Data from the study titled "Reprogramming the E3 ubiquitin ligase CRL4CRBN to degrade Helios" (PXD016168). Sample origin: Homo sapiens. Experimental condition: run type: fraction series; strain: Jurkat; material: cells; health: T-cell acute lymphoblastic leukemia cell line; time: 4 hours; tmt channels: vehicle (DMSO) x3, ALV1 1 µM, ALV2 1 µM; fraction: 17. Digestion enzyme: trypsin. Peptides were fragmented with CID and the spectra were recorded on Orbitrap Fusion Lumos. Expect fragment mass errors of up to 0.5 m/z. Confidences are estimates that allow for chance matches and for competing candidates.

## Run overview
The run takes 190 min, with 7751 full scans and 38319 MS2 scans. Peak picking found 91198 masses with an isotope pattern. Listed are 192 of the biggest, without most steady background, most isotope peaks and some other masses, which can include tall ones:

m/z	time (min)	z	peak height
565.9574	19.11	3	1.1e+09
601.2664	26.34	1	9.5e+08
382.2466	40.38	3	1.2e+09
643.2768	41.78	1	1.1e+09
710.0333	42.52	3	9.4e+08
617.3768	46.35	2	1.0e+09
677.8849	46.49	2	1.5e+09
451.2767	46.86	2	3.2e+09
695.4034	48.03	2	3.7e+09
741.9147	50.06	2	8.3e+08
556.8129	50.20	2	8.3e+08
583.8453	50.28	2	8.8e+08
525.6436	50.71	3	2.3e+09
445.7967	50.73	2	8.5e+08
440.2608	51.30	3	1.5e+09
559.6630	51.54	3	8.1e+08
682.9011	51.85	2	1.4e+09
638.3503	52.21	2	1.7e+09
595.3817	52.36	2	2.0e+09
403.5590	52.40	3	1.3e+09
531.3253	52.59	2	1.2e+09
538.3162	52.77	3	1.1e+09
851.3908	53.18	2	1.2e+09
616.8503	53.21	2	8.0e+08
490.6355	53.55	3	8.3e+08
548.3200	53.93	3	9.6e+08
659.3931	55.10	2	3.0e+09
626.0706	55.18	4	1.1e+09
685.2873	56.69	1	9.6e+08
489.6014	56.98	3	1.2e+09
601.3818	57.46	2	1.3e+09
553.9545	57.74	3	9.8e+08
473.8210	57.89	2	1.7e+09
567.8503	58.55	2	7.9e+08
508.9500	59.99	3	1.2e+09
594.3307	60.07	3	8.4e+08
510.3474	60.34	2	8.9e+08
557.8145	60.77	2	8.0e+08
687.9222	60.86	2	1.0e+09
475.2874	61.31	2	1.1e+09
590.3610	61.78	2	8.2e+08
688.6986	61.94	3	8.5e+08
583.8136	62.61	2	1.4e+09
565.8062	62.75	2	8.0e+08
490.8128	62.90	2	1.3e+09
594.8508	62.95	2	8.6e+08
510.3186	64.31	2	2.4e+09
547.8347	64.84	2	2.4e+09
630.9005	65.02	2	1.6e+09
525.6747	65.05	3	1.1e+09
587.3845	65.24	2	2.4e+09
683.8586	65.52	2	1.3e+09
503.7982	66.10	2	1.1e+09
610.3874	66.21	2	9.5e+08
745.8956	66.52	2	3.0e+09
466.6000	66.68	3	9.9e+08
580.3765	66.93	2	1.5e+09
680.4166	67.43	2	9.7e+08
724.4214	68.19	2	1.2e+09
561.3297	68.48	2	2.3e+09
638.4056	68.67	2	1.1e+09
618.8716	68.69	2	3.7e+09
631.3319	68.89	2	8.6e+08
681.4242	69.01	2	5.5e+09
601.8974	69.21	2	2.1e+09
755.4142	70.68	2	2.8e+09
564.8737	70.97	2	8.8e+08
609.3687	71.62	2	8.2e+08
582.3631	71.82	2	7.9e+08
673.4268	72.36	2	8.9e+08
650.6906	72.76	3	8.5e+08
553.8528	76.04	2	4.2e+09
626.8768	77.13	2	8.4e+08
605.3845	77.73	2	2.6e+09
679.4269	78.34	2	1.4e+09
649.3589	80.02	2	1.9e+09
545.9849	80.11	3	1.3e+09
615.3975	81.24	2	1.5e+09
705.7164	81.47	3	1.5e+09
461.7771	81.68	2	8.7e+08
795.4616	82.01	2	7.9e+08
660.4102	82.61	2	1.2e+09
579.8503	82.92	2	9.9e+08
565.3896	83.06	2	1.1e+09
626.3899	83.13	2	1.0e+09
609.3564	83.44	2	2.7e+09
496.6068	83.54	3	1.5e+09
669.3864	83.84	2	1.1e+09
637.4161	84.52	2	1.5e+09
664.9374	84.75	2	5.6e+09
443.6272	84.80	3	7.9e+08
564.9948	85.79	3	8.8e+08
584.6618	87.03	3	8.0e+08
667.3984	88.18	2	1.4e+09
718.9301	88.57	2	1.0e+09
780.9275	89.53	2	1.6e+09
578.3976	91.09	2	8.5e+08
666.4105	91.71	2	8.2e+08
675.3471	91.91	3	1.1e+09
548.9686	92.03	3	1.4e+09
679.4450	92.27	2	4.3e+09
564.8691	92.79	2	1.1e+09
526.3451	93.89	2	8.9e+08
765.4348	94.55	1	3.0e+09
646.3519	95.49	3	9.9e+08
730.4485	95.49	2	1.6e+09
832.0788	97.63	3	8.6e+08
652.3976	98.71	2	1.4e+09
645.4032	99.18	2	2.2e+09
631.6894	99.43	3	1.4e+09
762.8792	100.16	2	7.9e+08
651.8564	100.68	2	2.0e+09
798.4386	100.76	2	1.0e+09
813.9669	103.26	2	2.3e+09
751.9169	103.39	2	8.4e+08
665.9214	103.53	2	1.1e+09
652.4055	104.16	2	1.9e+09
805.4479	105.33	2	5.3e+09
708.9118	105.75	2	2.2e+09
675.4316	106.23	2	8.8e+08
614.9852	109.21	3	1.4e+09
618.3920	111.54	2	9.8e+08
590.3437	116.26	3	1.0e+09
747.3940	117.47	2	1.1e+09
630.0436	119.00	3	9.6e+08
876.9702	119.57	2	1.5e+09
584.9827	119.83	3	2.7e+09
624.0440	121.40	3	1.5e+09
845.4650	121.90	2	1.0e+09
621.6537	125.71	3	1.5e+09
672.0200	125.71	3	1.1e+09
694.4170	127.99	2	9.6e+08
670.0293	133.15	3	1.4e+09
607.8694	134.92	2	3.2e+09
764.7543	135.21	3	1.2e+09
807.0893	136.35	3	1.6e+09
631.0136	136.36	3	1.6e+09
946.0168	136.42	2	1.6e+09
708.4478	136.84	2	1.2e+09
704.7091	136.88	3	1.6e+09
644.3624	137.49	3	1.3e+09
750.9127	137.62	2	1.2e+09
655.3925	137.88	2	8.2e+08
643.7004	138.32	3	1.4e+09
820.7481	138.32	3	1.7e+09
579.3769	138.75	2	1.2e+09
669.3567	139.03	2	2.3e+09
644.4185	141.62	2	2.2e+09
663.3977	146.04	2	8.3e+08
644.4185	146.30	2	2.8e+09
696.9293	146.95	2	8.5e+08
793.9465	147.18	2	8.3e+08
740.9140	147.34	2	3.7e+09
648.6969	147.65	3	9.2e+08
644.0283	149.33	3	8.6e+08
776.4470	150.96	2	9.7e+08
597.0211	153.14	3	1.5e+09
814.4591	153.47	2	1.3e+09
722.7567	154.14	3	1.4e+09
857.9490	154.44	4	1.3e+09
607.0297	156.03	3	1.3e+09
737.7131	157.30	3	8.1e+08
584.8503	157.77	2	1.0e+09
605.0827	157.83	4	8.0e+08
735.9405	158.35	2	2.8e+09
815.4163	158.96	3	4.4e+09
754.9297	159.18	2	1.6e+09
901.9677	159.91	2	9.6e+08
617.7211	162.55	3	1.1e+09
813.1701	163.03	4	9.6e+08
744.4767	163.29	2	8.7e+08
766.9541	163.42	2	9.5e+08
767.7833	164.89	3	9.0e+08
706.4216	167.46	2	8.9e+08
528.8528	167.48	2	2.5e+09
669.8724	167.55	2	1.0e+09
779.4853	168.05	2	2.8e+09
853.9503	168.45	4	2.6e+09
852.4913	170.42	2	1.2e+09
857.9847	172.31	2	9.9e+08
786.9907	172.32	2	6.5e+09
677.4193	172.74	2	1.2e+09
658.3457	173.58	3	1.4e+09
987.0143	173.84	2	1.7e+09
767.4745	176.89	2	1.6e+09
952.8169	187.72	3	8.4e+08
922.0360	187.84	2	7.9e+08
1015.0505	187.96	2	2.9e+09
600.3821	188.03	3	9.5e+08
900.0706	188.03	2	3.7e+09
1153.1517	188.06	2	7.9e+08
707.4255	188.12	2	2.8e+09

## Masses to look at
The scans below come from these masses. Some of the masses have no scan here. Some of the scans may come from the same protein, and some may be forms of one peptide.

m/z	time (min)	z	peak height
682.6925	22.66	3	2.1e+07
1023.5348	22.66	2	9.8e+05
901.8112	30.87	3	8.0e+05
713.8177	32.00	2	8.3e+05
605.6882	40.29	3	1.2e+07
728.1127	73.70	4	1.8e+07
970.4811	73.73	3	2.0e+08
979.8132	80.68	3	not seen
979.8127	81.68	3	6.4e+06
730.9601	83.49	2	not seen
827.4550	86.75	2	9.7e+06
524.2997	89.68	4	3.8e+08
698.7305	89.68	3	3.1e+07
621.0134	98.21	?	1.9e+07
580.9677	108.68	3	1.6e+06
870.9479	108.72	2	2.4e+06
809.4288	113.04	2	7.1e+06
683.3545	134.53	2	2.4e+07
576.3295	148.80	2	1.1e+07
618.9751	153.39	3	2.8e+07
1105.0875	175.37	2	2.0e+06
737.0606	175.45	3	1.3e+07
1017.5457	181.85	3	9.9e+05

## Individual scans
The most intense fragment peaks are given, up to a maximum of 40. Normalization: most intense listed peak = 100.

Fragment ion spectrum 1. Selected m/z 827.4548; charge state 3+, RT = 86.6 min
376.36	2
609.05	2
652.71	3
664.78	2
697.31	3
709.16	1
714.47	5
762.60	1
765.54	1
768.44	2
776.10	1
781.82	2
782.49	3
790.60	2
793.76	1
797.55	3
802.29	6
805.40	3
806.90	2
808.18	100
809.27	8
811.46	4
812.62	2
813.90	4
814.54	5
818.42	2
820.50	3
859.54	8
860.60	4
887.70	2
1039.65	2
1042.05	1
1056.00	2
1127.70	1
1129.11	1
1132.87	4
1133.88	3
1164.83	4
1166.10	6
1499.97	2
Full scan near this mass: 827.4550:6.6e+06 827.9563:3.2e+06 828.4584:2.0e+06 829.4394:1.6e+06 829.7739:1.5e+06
Fragment ions: none made
Assignment: unknown

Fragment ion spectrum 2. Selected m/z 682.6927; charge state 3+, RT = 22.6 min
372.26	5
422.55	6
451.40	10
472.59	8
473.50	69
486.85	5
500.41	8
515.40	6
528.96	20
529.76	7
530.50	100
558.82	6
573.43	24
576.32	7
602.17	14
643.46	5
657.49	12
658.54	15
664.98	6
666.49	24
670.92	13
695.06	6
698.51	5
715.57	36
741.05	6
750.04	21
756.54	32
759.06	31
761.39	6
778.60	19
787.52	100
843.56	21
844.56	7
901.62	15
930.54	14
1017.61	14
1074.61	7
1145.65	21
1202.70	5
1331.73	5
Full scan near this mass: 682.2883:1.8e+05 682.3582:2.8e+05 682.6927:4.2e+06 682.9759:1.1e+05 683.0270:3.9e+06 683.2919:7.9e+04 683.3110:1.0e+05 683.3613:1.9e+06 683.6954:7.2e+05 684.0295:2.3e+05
Fragment ions:
* 473.50 = y2 +PK[TMT6plex]
* 530.50 = y3 +G
* 658.54 = y4 +Q
* 715.57 = y5 +G
* 901.62 = y7 +GE
* 451.40 = y7++
* 486.85 = y8++ +A
* 515.40 = y9++ +G
* 558.82 = y10++ +S
* 643.46 = b5
* 756.54 = b6 +L
* 843.56 = b7 +S
* 930.54 = b8 +S
* 1017.61 = b9 +S
* 1074.61 = b10 +G
* 1145.65 = b11 +A
* 573.43 = b11++
* 1202.70 = b12 +G
* 602.17 = b12++
* 1331.73 = b13 +E
* 666.49 = b13++
* 695.06 = b14++ +G
* 759.06 = b15++ +Q
* 787.52 = b16++ +G
* 698.51 = y5-NH3
* 500.41 = b9-H2O++
* 528.96 = b10-H2O++
* 657.49 = b13-H2O++
* 750.04 = b15-H2O++
* 778.60 = b16-H2O++
Assignment: [TMT6plex]-NQGGGLSSSGAGEGQGPK[TMT6plex] 0.99

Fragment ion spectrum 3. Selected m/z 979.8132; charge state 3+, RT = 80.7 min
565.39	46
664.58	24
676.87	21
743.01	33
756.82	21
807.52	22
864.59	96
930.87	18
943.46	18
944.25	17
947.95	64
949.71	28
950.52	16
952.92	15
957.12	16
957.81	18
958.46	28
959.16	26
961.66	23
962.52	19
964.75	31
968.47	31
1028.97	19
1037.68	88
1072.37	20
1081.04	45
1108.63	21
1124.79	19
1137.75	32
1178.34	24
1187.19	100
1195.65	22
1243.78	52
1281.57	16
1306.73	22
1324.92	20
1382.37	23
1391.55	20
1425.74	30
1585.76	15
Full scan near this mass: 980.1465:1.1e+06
Fragment ions:
* 565.39 = y4
* 664.58 = y5 +V
* 864.59 = y7 +SL
* 1108.63 = y9 +ED
* 1195.65 = y10 +S
* 1425.74 = y12 +TT[Formyl]
* 1585.76 = y13 +C[Carbamidomethyl]
* 964.75 = y16++ +NNN
* 1124.79 = b8
* 676.87 = b10++ +NN
* 756.82 = b11++ +C[Carbamidomethyl]
* 807.52 = b12++ +T
* 1037.68 = b16++
* 1081.04 = b17++ +S
* 1137.75 = b18++ +L
* 1187.19 = b19++ +V
* 1243.78 = b20++ +L
* 1382.37 = b22++ +YN
* 961.66 = y8-H2O
* 1306.73 = y11-H2O
* 1178.34 = b19-H2O++
Assignment: [TMT6plex]-ERPTPSLNNNC[Carbamidomethyl]TT[Formyl]SEDSLVLYNR 0.60 / [TMT6plex]-ERPTPSLNNNC[Carbamidomethyl]TTS[Formyl]EDSLVLYNR 0.15 / [TMT6plex]-ERPTPSLNNNC[Carbamidomethyl]T[Formyl]TSEDSLVLYNR 0.10
The doubt is over which residue is modified.

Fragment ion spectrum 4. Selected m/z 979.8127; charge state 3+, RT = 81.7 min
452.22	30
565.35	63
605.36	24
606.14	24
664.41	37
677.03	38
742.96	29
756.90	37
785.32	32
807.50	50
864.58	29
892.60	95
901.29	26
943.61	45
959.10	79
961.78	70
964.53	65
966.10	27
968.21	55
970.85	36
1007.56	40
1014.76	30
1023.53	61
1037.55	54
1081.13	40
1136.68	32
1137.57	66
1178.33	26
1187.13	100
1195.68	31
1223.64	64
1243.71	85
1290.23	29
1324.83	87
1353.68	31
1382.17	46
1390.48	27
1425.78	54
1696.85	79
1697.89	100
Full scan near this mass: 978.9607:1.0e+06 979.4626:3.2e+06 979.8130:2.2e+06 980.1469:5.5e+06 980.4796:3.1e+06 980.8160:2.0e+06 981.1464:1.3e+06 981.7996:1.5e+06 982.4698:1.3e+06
Fragment ions:
* 452.22 = y3 +YNR
* 565.35 = y4 +L
* 664.41 = y5 +V
* 892.60 = y7 +S[Formyl]L
* 1007.56 = y8 +D
* 1136.68 = y9 +E
* 1223.64 = y10 +S
* 1425.78 = y12 +TT
* 964.53 = y16++
* 1290.23 = y22++
* 677.03 = b10++
* 756.90 = b11++ +C[Carbamidomethyl]
* 807.50 = b12++ +T
* 901.29 = b14++ +TS
* 966.10 = b15++ +E
* 1023.53 = b16++ +D
* 1081.13 = b17++ +S[Formyl]
* 1137.57 = b18++ +L
* 1187.13 = b19++ +V
* 1243.71 = b20++ +L
* 1382.17 = b22++ +YN
* 1014.76 = b16-H2O++
* 1178.33 = b19-H2O++
Assignment: [TMT6plex]-ERPTPSLNNNC[Carbamidomethyl]TTSEDS[Formyl]LVLYNR 0.85

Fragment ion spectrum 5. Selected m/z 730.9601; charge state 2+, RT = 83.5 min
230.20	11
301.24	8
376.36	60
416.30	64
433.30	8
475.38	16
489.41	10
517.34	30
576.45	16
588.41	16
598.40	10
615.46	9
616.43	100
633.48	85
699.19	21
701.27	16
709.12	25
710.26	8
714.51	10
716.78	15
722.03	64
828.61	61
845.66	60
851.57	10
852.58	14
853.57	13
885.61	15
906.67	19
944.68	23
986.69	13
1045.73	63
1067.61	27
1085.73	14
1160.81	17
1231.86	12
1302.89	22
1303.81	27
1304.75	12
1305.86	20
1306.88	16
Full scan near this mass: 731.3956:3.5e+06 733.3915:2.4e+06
Fragment ions:
* 376.36 = y1 +K[TMT6plex]
* 475.38 = y2 +V
* 576.45 = y3 +T
* 633.48 = y4 +G
* 845.66 = y6 +IV
* 944.68 = y7 +V
* 1045.73 = y8 +T
* 1160.81 = y9 +D
* 301.24 = b1 +[TMT6plex]-A
* 416.30 = b2 +D
* 517.34 = b3 +T
* 616.43 = b4 +V
* 828.61 = b6 +IV
* 885.61 = b7 +G
* 986.69 = b8 +T
* 1085.73 = b9 +V
* 615.46 = y4-H2O
* 714.51 = y5-H2O
* 598.40 = b4-H2O
* 1067.61 = b9-H2O
* 489.41 = a3
* 588.41 = a4
* 722.03 = precursor-H2O++
Assignment: [TMT6plex]-ADTVIVGTVK[TMT6plex] 0.99

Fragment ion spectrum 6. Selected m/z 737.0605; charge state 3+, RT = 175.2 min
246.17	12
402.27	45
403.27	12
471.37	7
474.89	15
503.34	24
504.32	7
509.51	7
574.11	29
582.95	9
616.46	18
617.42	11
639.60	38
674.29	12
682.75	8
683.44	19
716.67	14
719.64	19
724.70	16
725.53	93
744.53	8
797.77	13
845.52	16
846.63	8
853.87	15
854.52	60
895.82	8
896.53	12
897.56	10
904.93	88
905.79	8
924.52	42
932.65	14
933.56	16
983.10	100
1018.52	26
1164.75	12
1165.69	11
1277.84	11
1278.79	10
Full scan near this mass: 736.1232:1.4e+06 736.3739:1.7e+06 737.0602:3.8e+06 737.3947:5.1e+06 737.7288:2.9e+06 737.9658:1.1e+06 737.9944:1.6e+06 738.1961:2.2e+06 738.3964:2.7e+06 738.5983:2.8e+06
Fragment ions:
* 246.17 = y2 +AR
* 402.27 = y4 +GV
* 503.34 = y5 +T
* 616.46 = y6 +L
* 744.53 = y7 +Q
* 845.52 = y8 +T
* 932.65 = y9 +S
* 471.37 = b2 +[TMT6plex]-QI
* 474.89 = b6++
* 1164.75 = b8 +SE
* 582.95 = b8++
* 639.60 = b9++ +L
* 682.75 = b10++ +S
* 797.77 = b12++ +TQ
* 853.87 = b13++ +L
* 904.93 = b14++ +T
* 724.70 = b11-H2O++
* 1018.52 = b7-NH3 or b17++
* 403.27 = y4 13C
* 504.32 = y5 13C
* 846.63 = y8 13C
* 1165.69 = b8 13C
Assignment: [TMT6plex]-QISQDFSELSTQLTGVAR 0.99

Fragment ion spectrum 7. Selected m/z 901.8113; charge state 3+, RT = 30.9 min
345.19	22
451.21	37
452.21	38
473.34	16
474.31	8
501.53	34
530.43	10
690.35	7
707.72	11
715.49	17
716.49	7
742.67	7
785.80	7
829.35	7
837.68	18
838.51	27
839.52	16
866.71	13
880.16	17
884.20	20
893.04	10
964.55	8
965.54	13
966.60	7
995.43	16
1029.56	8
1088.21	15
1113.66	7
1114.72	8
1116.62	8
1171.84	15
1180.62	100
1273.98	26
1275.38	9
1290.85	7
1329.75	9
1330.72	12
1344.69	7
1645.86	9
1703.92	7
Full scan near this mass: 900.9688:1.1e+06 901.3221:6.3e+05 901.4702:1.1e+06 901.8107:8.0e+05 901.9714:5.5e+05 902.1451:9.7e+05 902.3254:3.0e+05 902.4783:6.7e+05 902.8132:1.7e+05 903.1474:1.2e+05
Relative to scan 2, the neutral mass is about 657.36 Da heavier. Recurring here: scan 2's y2, y3, y5 and y7++. Moved by the same mass, divided by the ion's charge: that scan's b13++ to 995.43 (b17++ here).
Fragment ions:
* 473.34 = y2 +PK[TMT6plex]
* 530.43 = y3 +G
* 715.49 = y5 +GQ
* 451.21 = y7++ +GE
* 1029.56 = y9 +GA
* 1116.62 = y10 +S
* 1290.85 = y12 +SS
* 1088.21 = y19++
* 345.19 = b1 +[TMT6plex]-D
* 501.53 = b5++
* 707.72 = b10++
* 866.71 = b14++
* 995.43 = b17++ +AGE
* 893.04 = b15-H2O++
* 1703.92 = a14
* 716.49 = y5 13C
Assignment: [TMT6plex]-DPSK[TMT6plex]N[Deamidated]QGGGLSSSGAGEGQGPK[TMT6plex] 0.75 / [TMT6plex]-DPSK[TMT6plex]NQ[Deamidated]GGGLSSSGAGEGQGPK[TMT6plex] 0.15
The doubt is over which residue is modified.

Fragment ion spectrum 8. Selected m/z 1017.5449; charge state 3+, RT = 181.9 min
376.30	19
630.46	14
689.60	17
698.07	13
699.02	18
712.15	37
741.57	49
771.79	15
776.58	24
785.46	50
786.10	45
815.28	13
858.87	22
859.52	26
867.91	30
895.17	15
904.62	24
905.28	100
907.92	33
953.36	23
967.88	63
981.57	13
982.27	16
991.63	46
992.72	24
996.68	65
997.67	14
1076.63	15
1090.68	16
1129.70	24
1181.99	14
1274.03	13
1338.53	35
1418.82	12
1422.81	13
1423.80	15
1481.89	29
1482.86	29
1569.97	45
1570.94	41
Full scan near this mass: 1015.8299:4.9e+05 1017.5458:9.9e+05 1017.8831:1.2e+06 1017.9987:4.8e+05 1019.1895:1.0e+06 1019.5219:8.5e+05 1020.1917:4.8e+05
Fragment ions:
* 376.30 = y1 +K[TMT6plex]
* 689.60 = y4 +ALE
* 776.58 = y5 +S
* 904.62 = y6 +Q
* 991.63 = y7 +S
* 1090.68 = y8 +V
* 1481.89 = y11 +PM[Oxidation]F
* 741.57 = y11++
* 815.28 = y12++ +F
* 630.46 = b7++
* 1422.81 = b8 +Y
* 712.15 = b8++
* 1569.97 = b9 +F
* 785.46 = b9++
* 907.92 = b11++ +PM[Oxidation]
* 1181.99 = b16++
* 1274.03 = b18++ +AL
* 1338.53 = b19++ +E
* 992.72 = y7 13C
* 1482.86 = y11 13C
* 1570.94 = b9 13C
Assignment: [TMT6plex]-K[TMT6plex]LGVENC[Carbamidomethyl]YFPM[Oxidation]FVSQSALEK[TMT6plex] 0.99

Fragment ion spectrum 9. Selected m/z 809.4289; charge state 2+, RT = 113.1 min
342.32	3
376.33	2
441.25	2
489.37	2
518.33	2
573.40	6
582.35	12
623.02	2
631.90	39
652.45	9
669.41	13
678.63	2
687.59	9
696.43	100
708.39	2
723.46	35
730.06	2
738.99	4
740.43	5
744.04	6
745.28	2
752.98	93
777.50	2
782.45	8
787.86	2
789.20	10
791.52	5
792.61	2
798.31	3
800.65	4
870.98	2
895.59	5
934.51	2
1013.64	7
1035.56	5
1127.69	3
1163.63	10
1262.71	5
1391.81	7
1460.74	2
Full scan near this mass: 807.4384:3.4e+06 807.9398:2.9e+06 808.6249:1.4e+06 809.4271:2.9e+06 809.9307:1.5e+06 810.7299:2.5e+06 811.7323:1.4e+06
Fragment ions: none made
Assignment: no peptide assigned

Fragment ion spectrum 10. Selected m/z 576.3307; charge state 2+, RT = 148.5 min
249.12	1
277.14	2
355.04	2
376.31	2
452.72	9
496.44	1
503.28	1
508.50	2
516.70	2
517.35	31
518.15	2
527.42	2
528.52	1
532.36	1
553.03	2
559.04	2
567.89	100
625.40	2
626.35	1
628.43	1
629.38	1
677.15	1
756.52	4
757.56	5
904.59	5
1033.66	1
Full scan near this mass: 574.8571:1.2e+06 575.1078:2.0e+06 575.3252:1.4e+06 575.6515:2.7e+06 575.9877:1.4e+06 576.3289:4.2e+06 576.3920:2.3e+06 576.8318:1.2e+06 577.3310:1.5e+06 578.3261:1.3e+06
Fragment ions:
* 249.12 = y2 +ET
* 527.42 = b3 +[TMT6plex]-ALL
* 628.43 = b4 +T
* 756.52 = b5 +Q
Assignment: [TMT6plex]-ALLTQFET 0.98

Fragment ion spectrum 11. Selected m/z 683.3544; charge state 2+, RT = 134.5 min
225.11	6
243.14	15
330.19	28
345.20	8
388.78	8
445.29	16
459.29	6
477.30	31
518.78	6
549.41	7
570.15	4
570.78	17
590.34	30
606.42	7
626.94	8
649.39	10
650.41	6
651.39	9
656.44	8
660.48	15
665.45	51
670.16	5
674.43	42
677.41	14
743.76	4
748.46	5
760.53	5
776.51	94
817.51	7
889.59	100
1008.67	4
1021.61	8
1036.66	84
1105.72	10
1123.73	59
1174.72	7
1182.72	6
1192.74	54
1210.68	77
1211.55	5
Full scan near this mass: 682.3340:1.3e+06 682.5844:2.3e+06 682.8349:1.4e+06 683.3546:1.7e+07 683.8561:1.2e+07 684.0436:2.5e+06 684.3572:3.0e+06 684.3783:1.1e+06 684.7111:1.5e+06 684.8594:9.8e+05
Fragment ions:
* 243.14 = y2 +SH
* 330.19 = y3 +S
* 477.30 = y4 +F
* 590.34 = y5 +L
* 760.53 = y7 +AV
* 817.51 = y8 +G
* 1021.61 = y10 +GF
* 549.41 = b3 +[TMT6plex]-DGF
* 606.42 = b4 +G
* 677.41 = b5 +A
* 776.51 = b6 +V
* 889.59 = b7 +L
* 1036.66 = b8 +F
* 1123.73 = b9 +S
* 1210.68 = b10 +S
* 225.11 = y2-H2O
* 459.29 = y4-H2O
* 1105.72 = b9-H2O
* 1192.74 = b10-H2O
* 649.39 = a5
* 748.46 = a6
* 1008.67 = a8
* 1182.72 = a10
* 674.43 = precursor-H2O++
* 1211.55 = b10 13C
Assignment: [TMT6plex]-DGFGAVLFSSH 0.99

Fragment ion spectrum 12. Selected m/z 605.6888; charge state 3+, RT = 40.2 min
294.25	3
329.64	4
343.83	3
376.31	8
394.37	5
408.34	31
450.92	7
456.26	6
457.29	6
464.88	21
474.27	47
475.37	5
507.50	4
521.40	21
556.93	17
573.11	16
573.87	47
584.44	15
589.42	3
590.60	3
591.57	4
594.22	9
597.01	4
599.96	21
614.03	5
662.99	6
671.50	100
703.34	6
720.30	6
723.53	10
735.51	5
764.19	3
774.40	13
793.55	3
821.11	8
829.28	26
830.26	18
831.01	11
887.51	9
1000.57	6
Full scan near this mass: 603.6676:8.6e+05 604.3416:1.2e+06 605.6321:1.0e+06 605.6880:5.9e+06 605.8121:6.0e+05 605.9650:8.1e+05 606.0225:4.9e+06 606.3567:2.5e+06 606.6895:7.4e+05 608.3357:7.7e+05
Fragment ions:
* 474.27 = y4
* 589.42 = y5 +D
* 703.34 = y6 +N
* 774.40 = y7 +A
* 887.51 = y8 +I
* 1000.57 = y9 +I
* 294.25 = b1++ +[TMT6plex]-K[TMT6plex]
* 408.34 = b3++ +VE
* 464.88 = b4++ +I
* 521.40 = b5++ +I
* 614.03 = b7++ +AN
* 671.50 = b8++ +D
* 735.51 = b9++ +Q
* 764.19 = b10++ +G
* 821.11 = b11++ +N
* 456.26 = y4-H2O
* 457.29 = y4-NH3
* 599.96 = precursor-H2O+++
* 475.37 = y4 13C
Assignment: [TMT6plex]-K[TMT6plex]VEIIANDQGNR 0.99

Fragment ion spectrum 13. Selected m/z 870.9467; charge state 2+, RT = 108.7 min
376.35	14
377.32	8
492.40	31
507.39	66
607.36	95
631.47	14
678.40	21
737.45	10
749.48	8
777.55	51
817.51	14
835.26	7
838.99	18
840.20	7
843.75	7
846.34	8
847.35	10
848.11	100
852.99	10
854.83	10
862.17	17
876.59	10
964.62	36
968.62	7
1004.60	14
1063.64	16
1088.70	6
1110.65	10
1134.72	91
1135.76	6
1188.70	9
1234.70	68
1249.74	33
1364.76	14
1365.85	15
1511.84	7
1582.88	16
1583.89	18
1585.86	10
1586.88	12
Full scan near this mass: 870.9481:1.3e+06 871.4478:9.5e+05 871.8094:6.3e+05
Fragment ions:
* 376.35 = y1 +K[TMT6plex]
* 507.39 = y2 +M
* 737.45 = y4 +S[Formyl]D
* 964.62 = y6 +VQ
* 1063.64 = y7 +V
* 1134.72 = y8 +A
* 1249.74 = y9 +D
* 1364.76 = y10 +D
* 377.32 = b1 +[TMT6plex]-F
* 492.40 = b2 +D
* 607.36 = b3 +D
* 678.40 = b4 +A
* 777.55 = b5 +V
* 876.59 = b6 +V
* 1004.60 = b7 +Q
* 1234.70 = b9 +S[Formyl]D
* 1365.85 = b10 +M
* 749.48 = a5
* 862.17 = precursor-H2O++
* 1135.76 = y8 13C
Assignment: [TMT6plex]-FDDAVVQS[Formyl]DMK[TMT6plex] 0.90

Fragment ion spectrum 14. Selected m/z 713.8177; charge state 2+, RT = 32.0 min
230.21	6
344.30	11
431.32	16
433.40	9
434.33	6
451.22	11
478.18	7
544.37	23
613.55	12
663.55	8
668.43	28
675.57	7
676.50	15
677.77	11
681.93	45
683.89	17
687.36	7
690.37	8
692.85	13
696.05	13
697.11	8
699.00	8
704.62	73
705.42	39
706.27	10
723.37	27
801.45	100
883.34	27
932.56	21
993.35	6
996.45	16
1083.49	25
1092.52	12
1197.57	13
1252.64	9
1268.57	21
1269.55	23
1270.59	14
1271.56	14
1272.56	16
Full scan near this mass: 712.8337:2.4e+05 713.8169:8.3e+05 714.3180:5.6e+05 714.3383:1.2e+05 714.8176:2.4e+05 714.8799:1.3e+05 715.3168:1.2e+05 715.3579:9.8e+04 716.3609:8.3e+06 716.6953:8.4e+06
Fragment ions:
* 723.37 = y5
* 883.34 = y6 +C[Carbamidomethyl]
* 996.45 = y7 +L
* 1083.49 = y8 +S
* 344.30 = b1 +[TMT6plex]-N
* 431.32 = b2 +S
* 544.37 = b3 +L
* 801.45 = b5 +C[Carbamidomethyl]P
* 932.56 = b6 +M
* 1092.52 = b7 +C[Carbamidomethyl]
* 1252.64 = b8 +C[Carbamidomethyl]
* 478.18 = y3-NH3
* 687.36 = b4-NH3
* 704.62 = precursor-H2O++
Assignment: [TMT6plex]-NSLC[Carbamidomethyl]PMC[Carbamidomethyl]C[Carbamidomethyl]R 0.99

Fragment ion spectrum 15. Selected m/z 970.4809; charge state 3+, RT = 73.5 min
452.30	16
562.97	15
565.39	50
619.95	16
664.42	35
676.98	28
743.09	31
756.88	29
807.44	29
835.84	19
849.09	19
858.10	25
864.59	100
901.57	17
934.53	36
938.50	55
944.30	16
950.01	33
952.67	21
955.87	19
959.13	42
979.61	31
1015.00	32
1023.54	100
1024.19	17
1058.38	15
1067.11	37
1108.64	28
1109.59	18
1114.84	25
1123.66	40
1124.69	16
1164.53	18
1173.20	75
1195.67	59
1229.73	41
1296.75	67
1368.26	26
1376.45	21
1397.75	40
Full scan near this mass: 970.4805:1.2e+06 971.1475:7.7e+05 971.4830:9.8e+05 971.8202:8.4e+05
Relative to scan 4, this peptide measures about 28.00 Da lighter. Recurring here: that scan's b10++, b11++, b12++, b14++, b16++, y3, y4 and y5. Shifted by that mass, divided by the ion's charge: that scan's b17++ to 1067.11, b18++ to 1123.66, b19++ to 1173.20, b20++ to 1229.73, b22++ to 1368.26.
Fragment ions:
* 452.30 = y3 +YNR
* 565.39 = y4 +L
* 664.42 = y5 +V
* 864.59 = y7 +SL
* 979.61 = y8 +D
* 1108.64 = y9 +E
* 1195.67 = y10 +S
* 1296.75 = y11 +T
* 1397.75 = y12 +T
* 562.97 = b8++
* 619.95 = b9++ +N
* 676.98 = b10++ +N
* 756.88 = b11++ +C[Carbamidomethyl]
* 807.44 = b12++ +T
* 858.10 = b13++ +T
* 901.57 = b14++ +S
* 1023.54 = b16++ +ED
* 1067.11 = b17++ +S
* 1123.66 = b18++ +L
* 1173.20 = b19++ +V
* 1229.73 = b20++ +L
* 1368.26 = b22++ +YN
* 849.09 = b13-H2O++
* 1114.84 = b18-H2O++
* 1109.59 = y9 13C
Assignment: [TMT6plex]-ERPTPSLNNNC[Carbamidomethyl]TTSEDSLVLYNR 0.99

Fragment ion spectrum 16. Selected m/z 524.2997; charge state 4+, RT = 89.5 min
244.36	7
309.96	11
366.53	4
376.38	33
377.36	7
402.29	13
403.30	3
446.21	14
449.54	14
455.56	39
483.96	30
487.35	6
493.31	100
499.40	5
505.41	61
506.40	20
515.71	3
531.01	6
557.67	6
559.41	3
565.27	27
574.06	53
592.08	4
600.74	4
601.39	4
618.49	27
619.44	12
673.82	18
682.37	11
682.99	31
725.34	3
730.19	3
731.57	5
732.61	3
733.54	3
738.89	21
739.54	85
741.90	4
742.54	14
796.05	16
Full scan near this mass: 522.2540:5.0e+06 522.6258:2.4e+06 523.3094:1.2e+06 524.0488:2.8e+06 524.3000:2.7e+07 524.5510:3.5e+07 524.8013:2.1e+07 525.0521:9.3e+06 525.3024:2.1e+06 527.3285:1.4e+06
Fragment ions:
* 376.38 = y1 +K[TMT6plex]
* 505.41 = y2 +E
* 618.49 = y3 +L
* 309.96 = y3++
* 731.57 = y4 +L
* 366.53 = y4++
* 741.90 = y11++
* 565.27 = y13+++ +PI
* 402.29 = b2 +[TMT6plex]-GD
* 499.40 = b3 +P
* 557.67 = b9++
* 682.37 = b11++ +SY
* 455.56 = b11+++
* 738.89 = b12++ +L
* 493.31 = b12+++
* 574.06 = b14+++ +LE
* 487.35 = y2-H2O
* 377.36 = y1 13C
* 403.30 = b2 13C
* 506.40 = y2 13C
* 619.44 = y3 13C
Assignment: [TMT6plex]-GDPIGGHIHSYLLEK[TMT6plex] 0.99

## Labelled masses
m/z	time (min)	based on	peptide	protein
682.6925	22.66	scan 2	[TMT6plex]-NQGGGLSSSGAGEGQGPK[TMT6plex]	EPRS1
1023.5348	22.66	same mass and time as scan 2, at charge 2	[TMT6plex]-NQGGGLSSSGAGEGQGPK[TMT6plex]	EPRS1
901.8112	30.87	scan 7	[TMT6plex]-DPSK[TMT6plex]N[Deamidated]QGGGLSSSGAGEGQGPK[TMT6plex] (site uncertain)	EPRS1
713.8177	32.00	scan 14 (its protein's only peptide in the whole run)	[TMT6plex]-NSLC[Carbamidomethyl]PMC[Carbamidomethyl]C[Carbamidomethyl]R	OGFOD2 (rests on one peptide)
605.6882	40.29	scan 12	[TMT6plex]-K[TMT6plex]VEIIANDQGNR	HSPA8 (or a close relative)
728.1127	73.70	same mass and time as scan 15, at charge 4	[TMT6plex]-ERPTPSLNNNC[Carbamidomethyl]TTSEDSLVLYNR	EPRS1
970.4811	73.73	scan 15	[TMT6plex]-ERPTPSLNNNC[Carbamidomethyl]TTSEDSLVLYNR	EPRS1
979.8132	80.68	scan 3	[TMT6plex]-ERPTPSLNNNC[Carbamidomethyl]TT[Formyl]SEDSLVLYNR (site uncertain)	EPRS1
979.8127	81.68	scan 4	[TMT6plex]-ERPTPSLNNNC[Carbamidomethyl]TTSEDS[Formyl]LVLYNR	EPRS1
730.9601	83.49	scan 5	[TMT6plex]-ADTVIVGTVK[TMT6plex]	TNFRSF8
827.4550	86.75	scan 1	unassigned	-
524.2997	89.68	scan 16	[TMT6plex]-GDPIGGHIHSYLLEK[TMT6plex]	MYO1G
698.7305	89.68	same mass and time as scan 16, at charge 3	[TMT6plex]-GDPIGGHIHSYLLEK[TMT6plex]	MYO1G
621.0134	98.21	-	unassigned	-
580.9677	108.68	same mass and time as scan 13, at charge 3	[TMT6plex]-FDDAVVQS[Formyl]DMK[TMT6plex]	HSPA8
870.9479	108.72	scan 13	[TMT6plex]-FDDAVVQS[Formyl]DMK[TMT6plex]	HSPA8
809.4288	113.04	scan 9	unassigned	-
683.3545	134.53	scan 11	[TMT6plex]-DGFGAVLFSSH	MYO1G
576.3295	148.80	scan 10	[TMT6plex]-ALLTQFET	PWWP2A
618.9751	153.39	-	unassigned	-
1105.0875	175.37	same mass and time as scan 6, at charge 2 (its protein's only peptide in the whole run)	[TMT6plex]-QISQDFSELSTQLTGVAR	MON1A (rests on one peptide)
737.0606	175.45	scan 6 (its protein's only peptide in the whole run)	[TMT6plex]-QISQDFSELSTQLTGVAR	MON1A (rests on one peptide)
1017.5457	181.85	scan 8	[TMT6plex]-K[TMT6plex]LGVENC[Carbamidomethyl]YFPM[Oxidation]FVSQSALEK[TMT6plex]	EPRS1

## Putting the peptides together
- Scans 2, 3, 4, 7, 8 and 15: 4 peptides of Bifunctional glutamate/proline--tRNA ligase (EPRS1, P07814). These scans cover residues 734-756, 988-1009 and 1070-1089 of its 1512 residues.
- Scans 11 and 16: 2 peptides of Unconventional myosin-Ig (MYO1G, B0I1T2). These scans cover residues 174-188 and 864-874 of its 1018 residues.
- Scans 12 and 13: 2 peptides of Heat shock cognate 71 kDa protein (HSPA8, P11142). These scans cover residues 25-36 and 78-88 of its 646 residues. 1 of the peptides could also come from a close relative.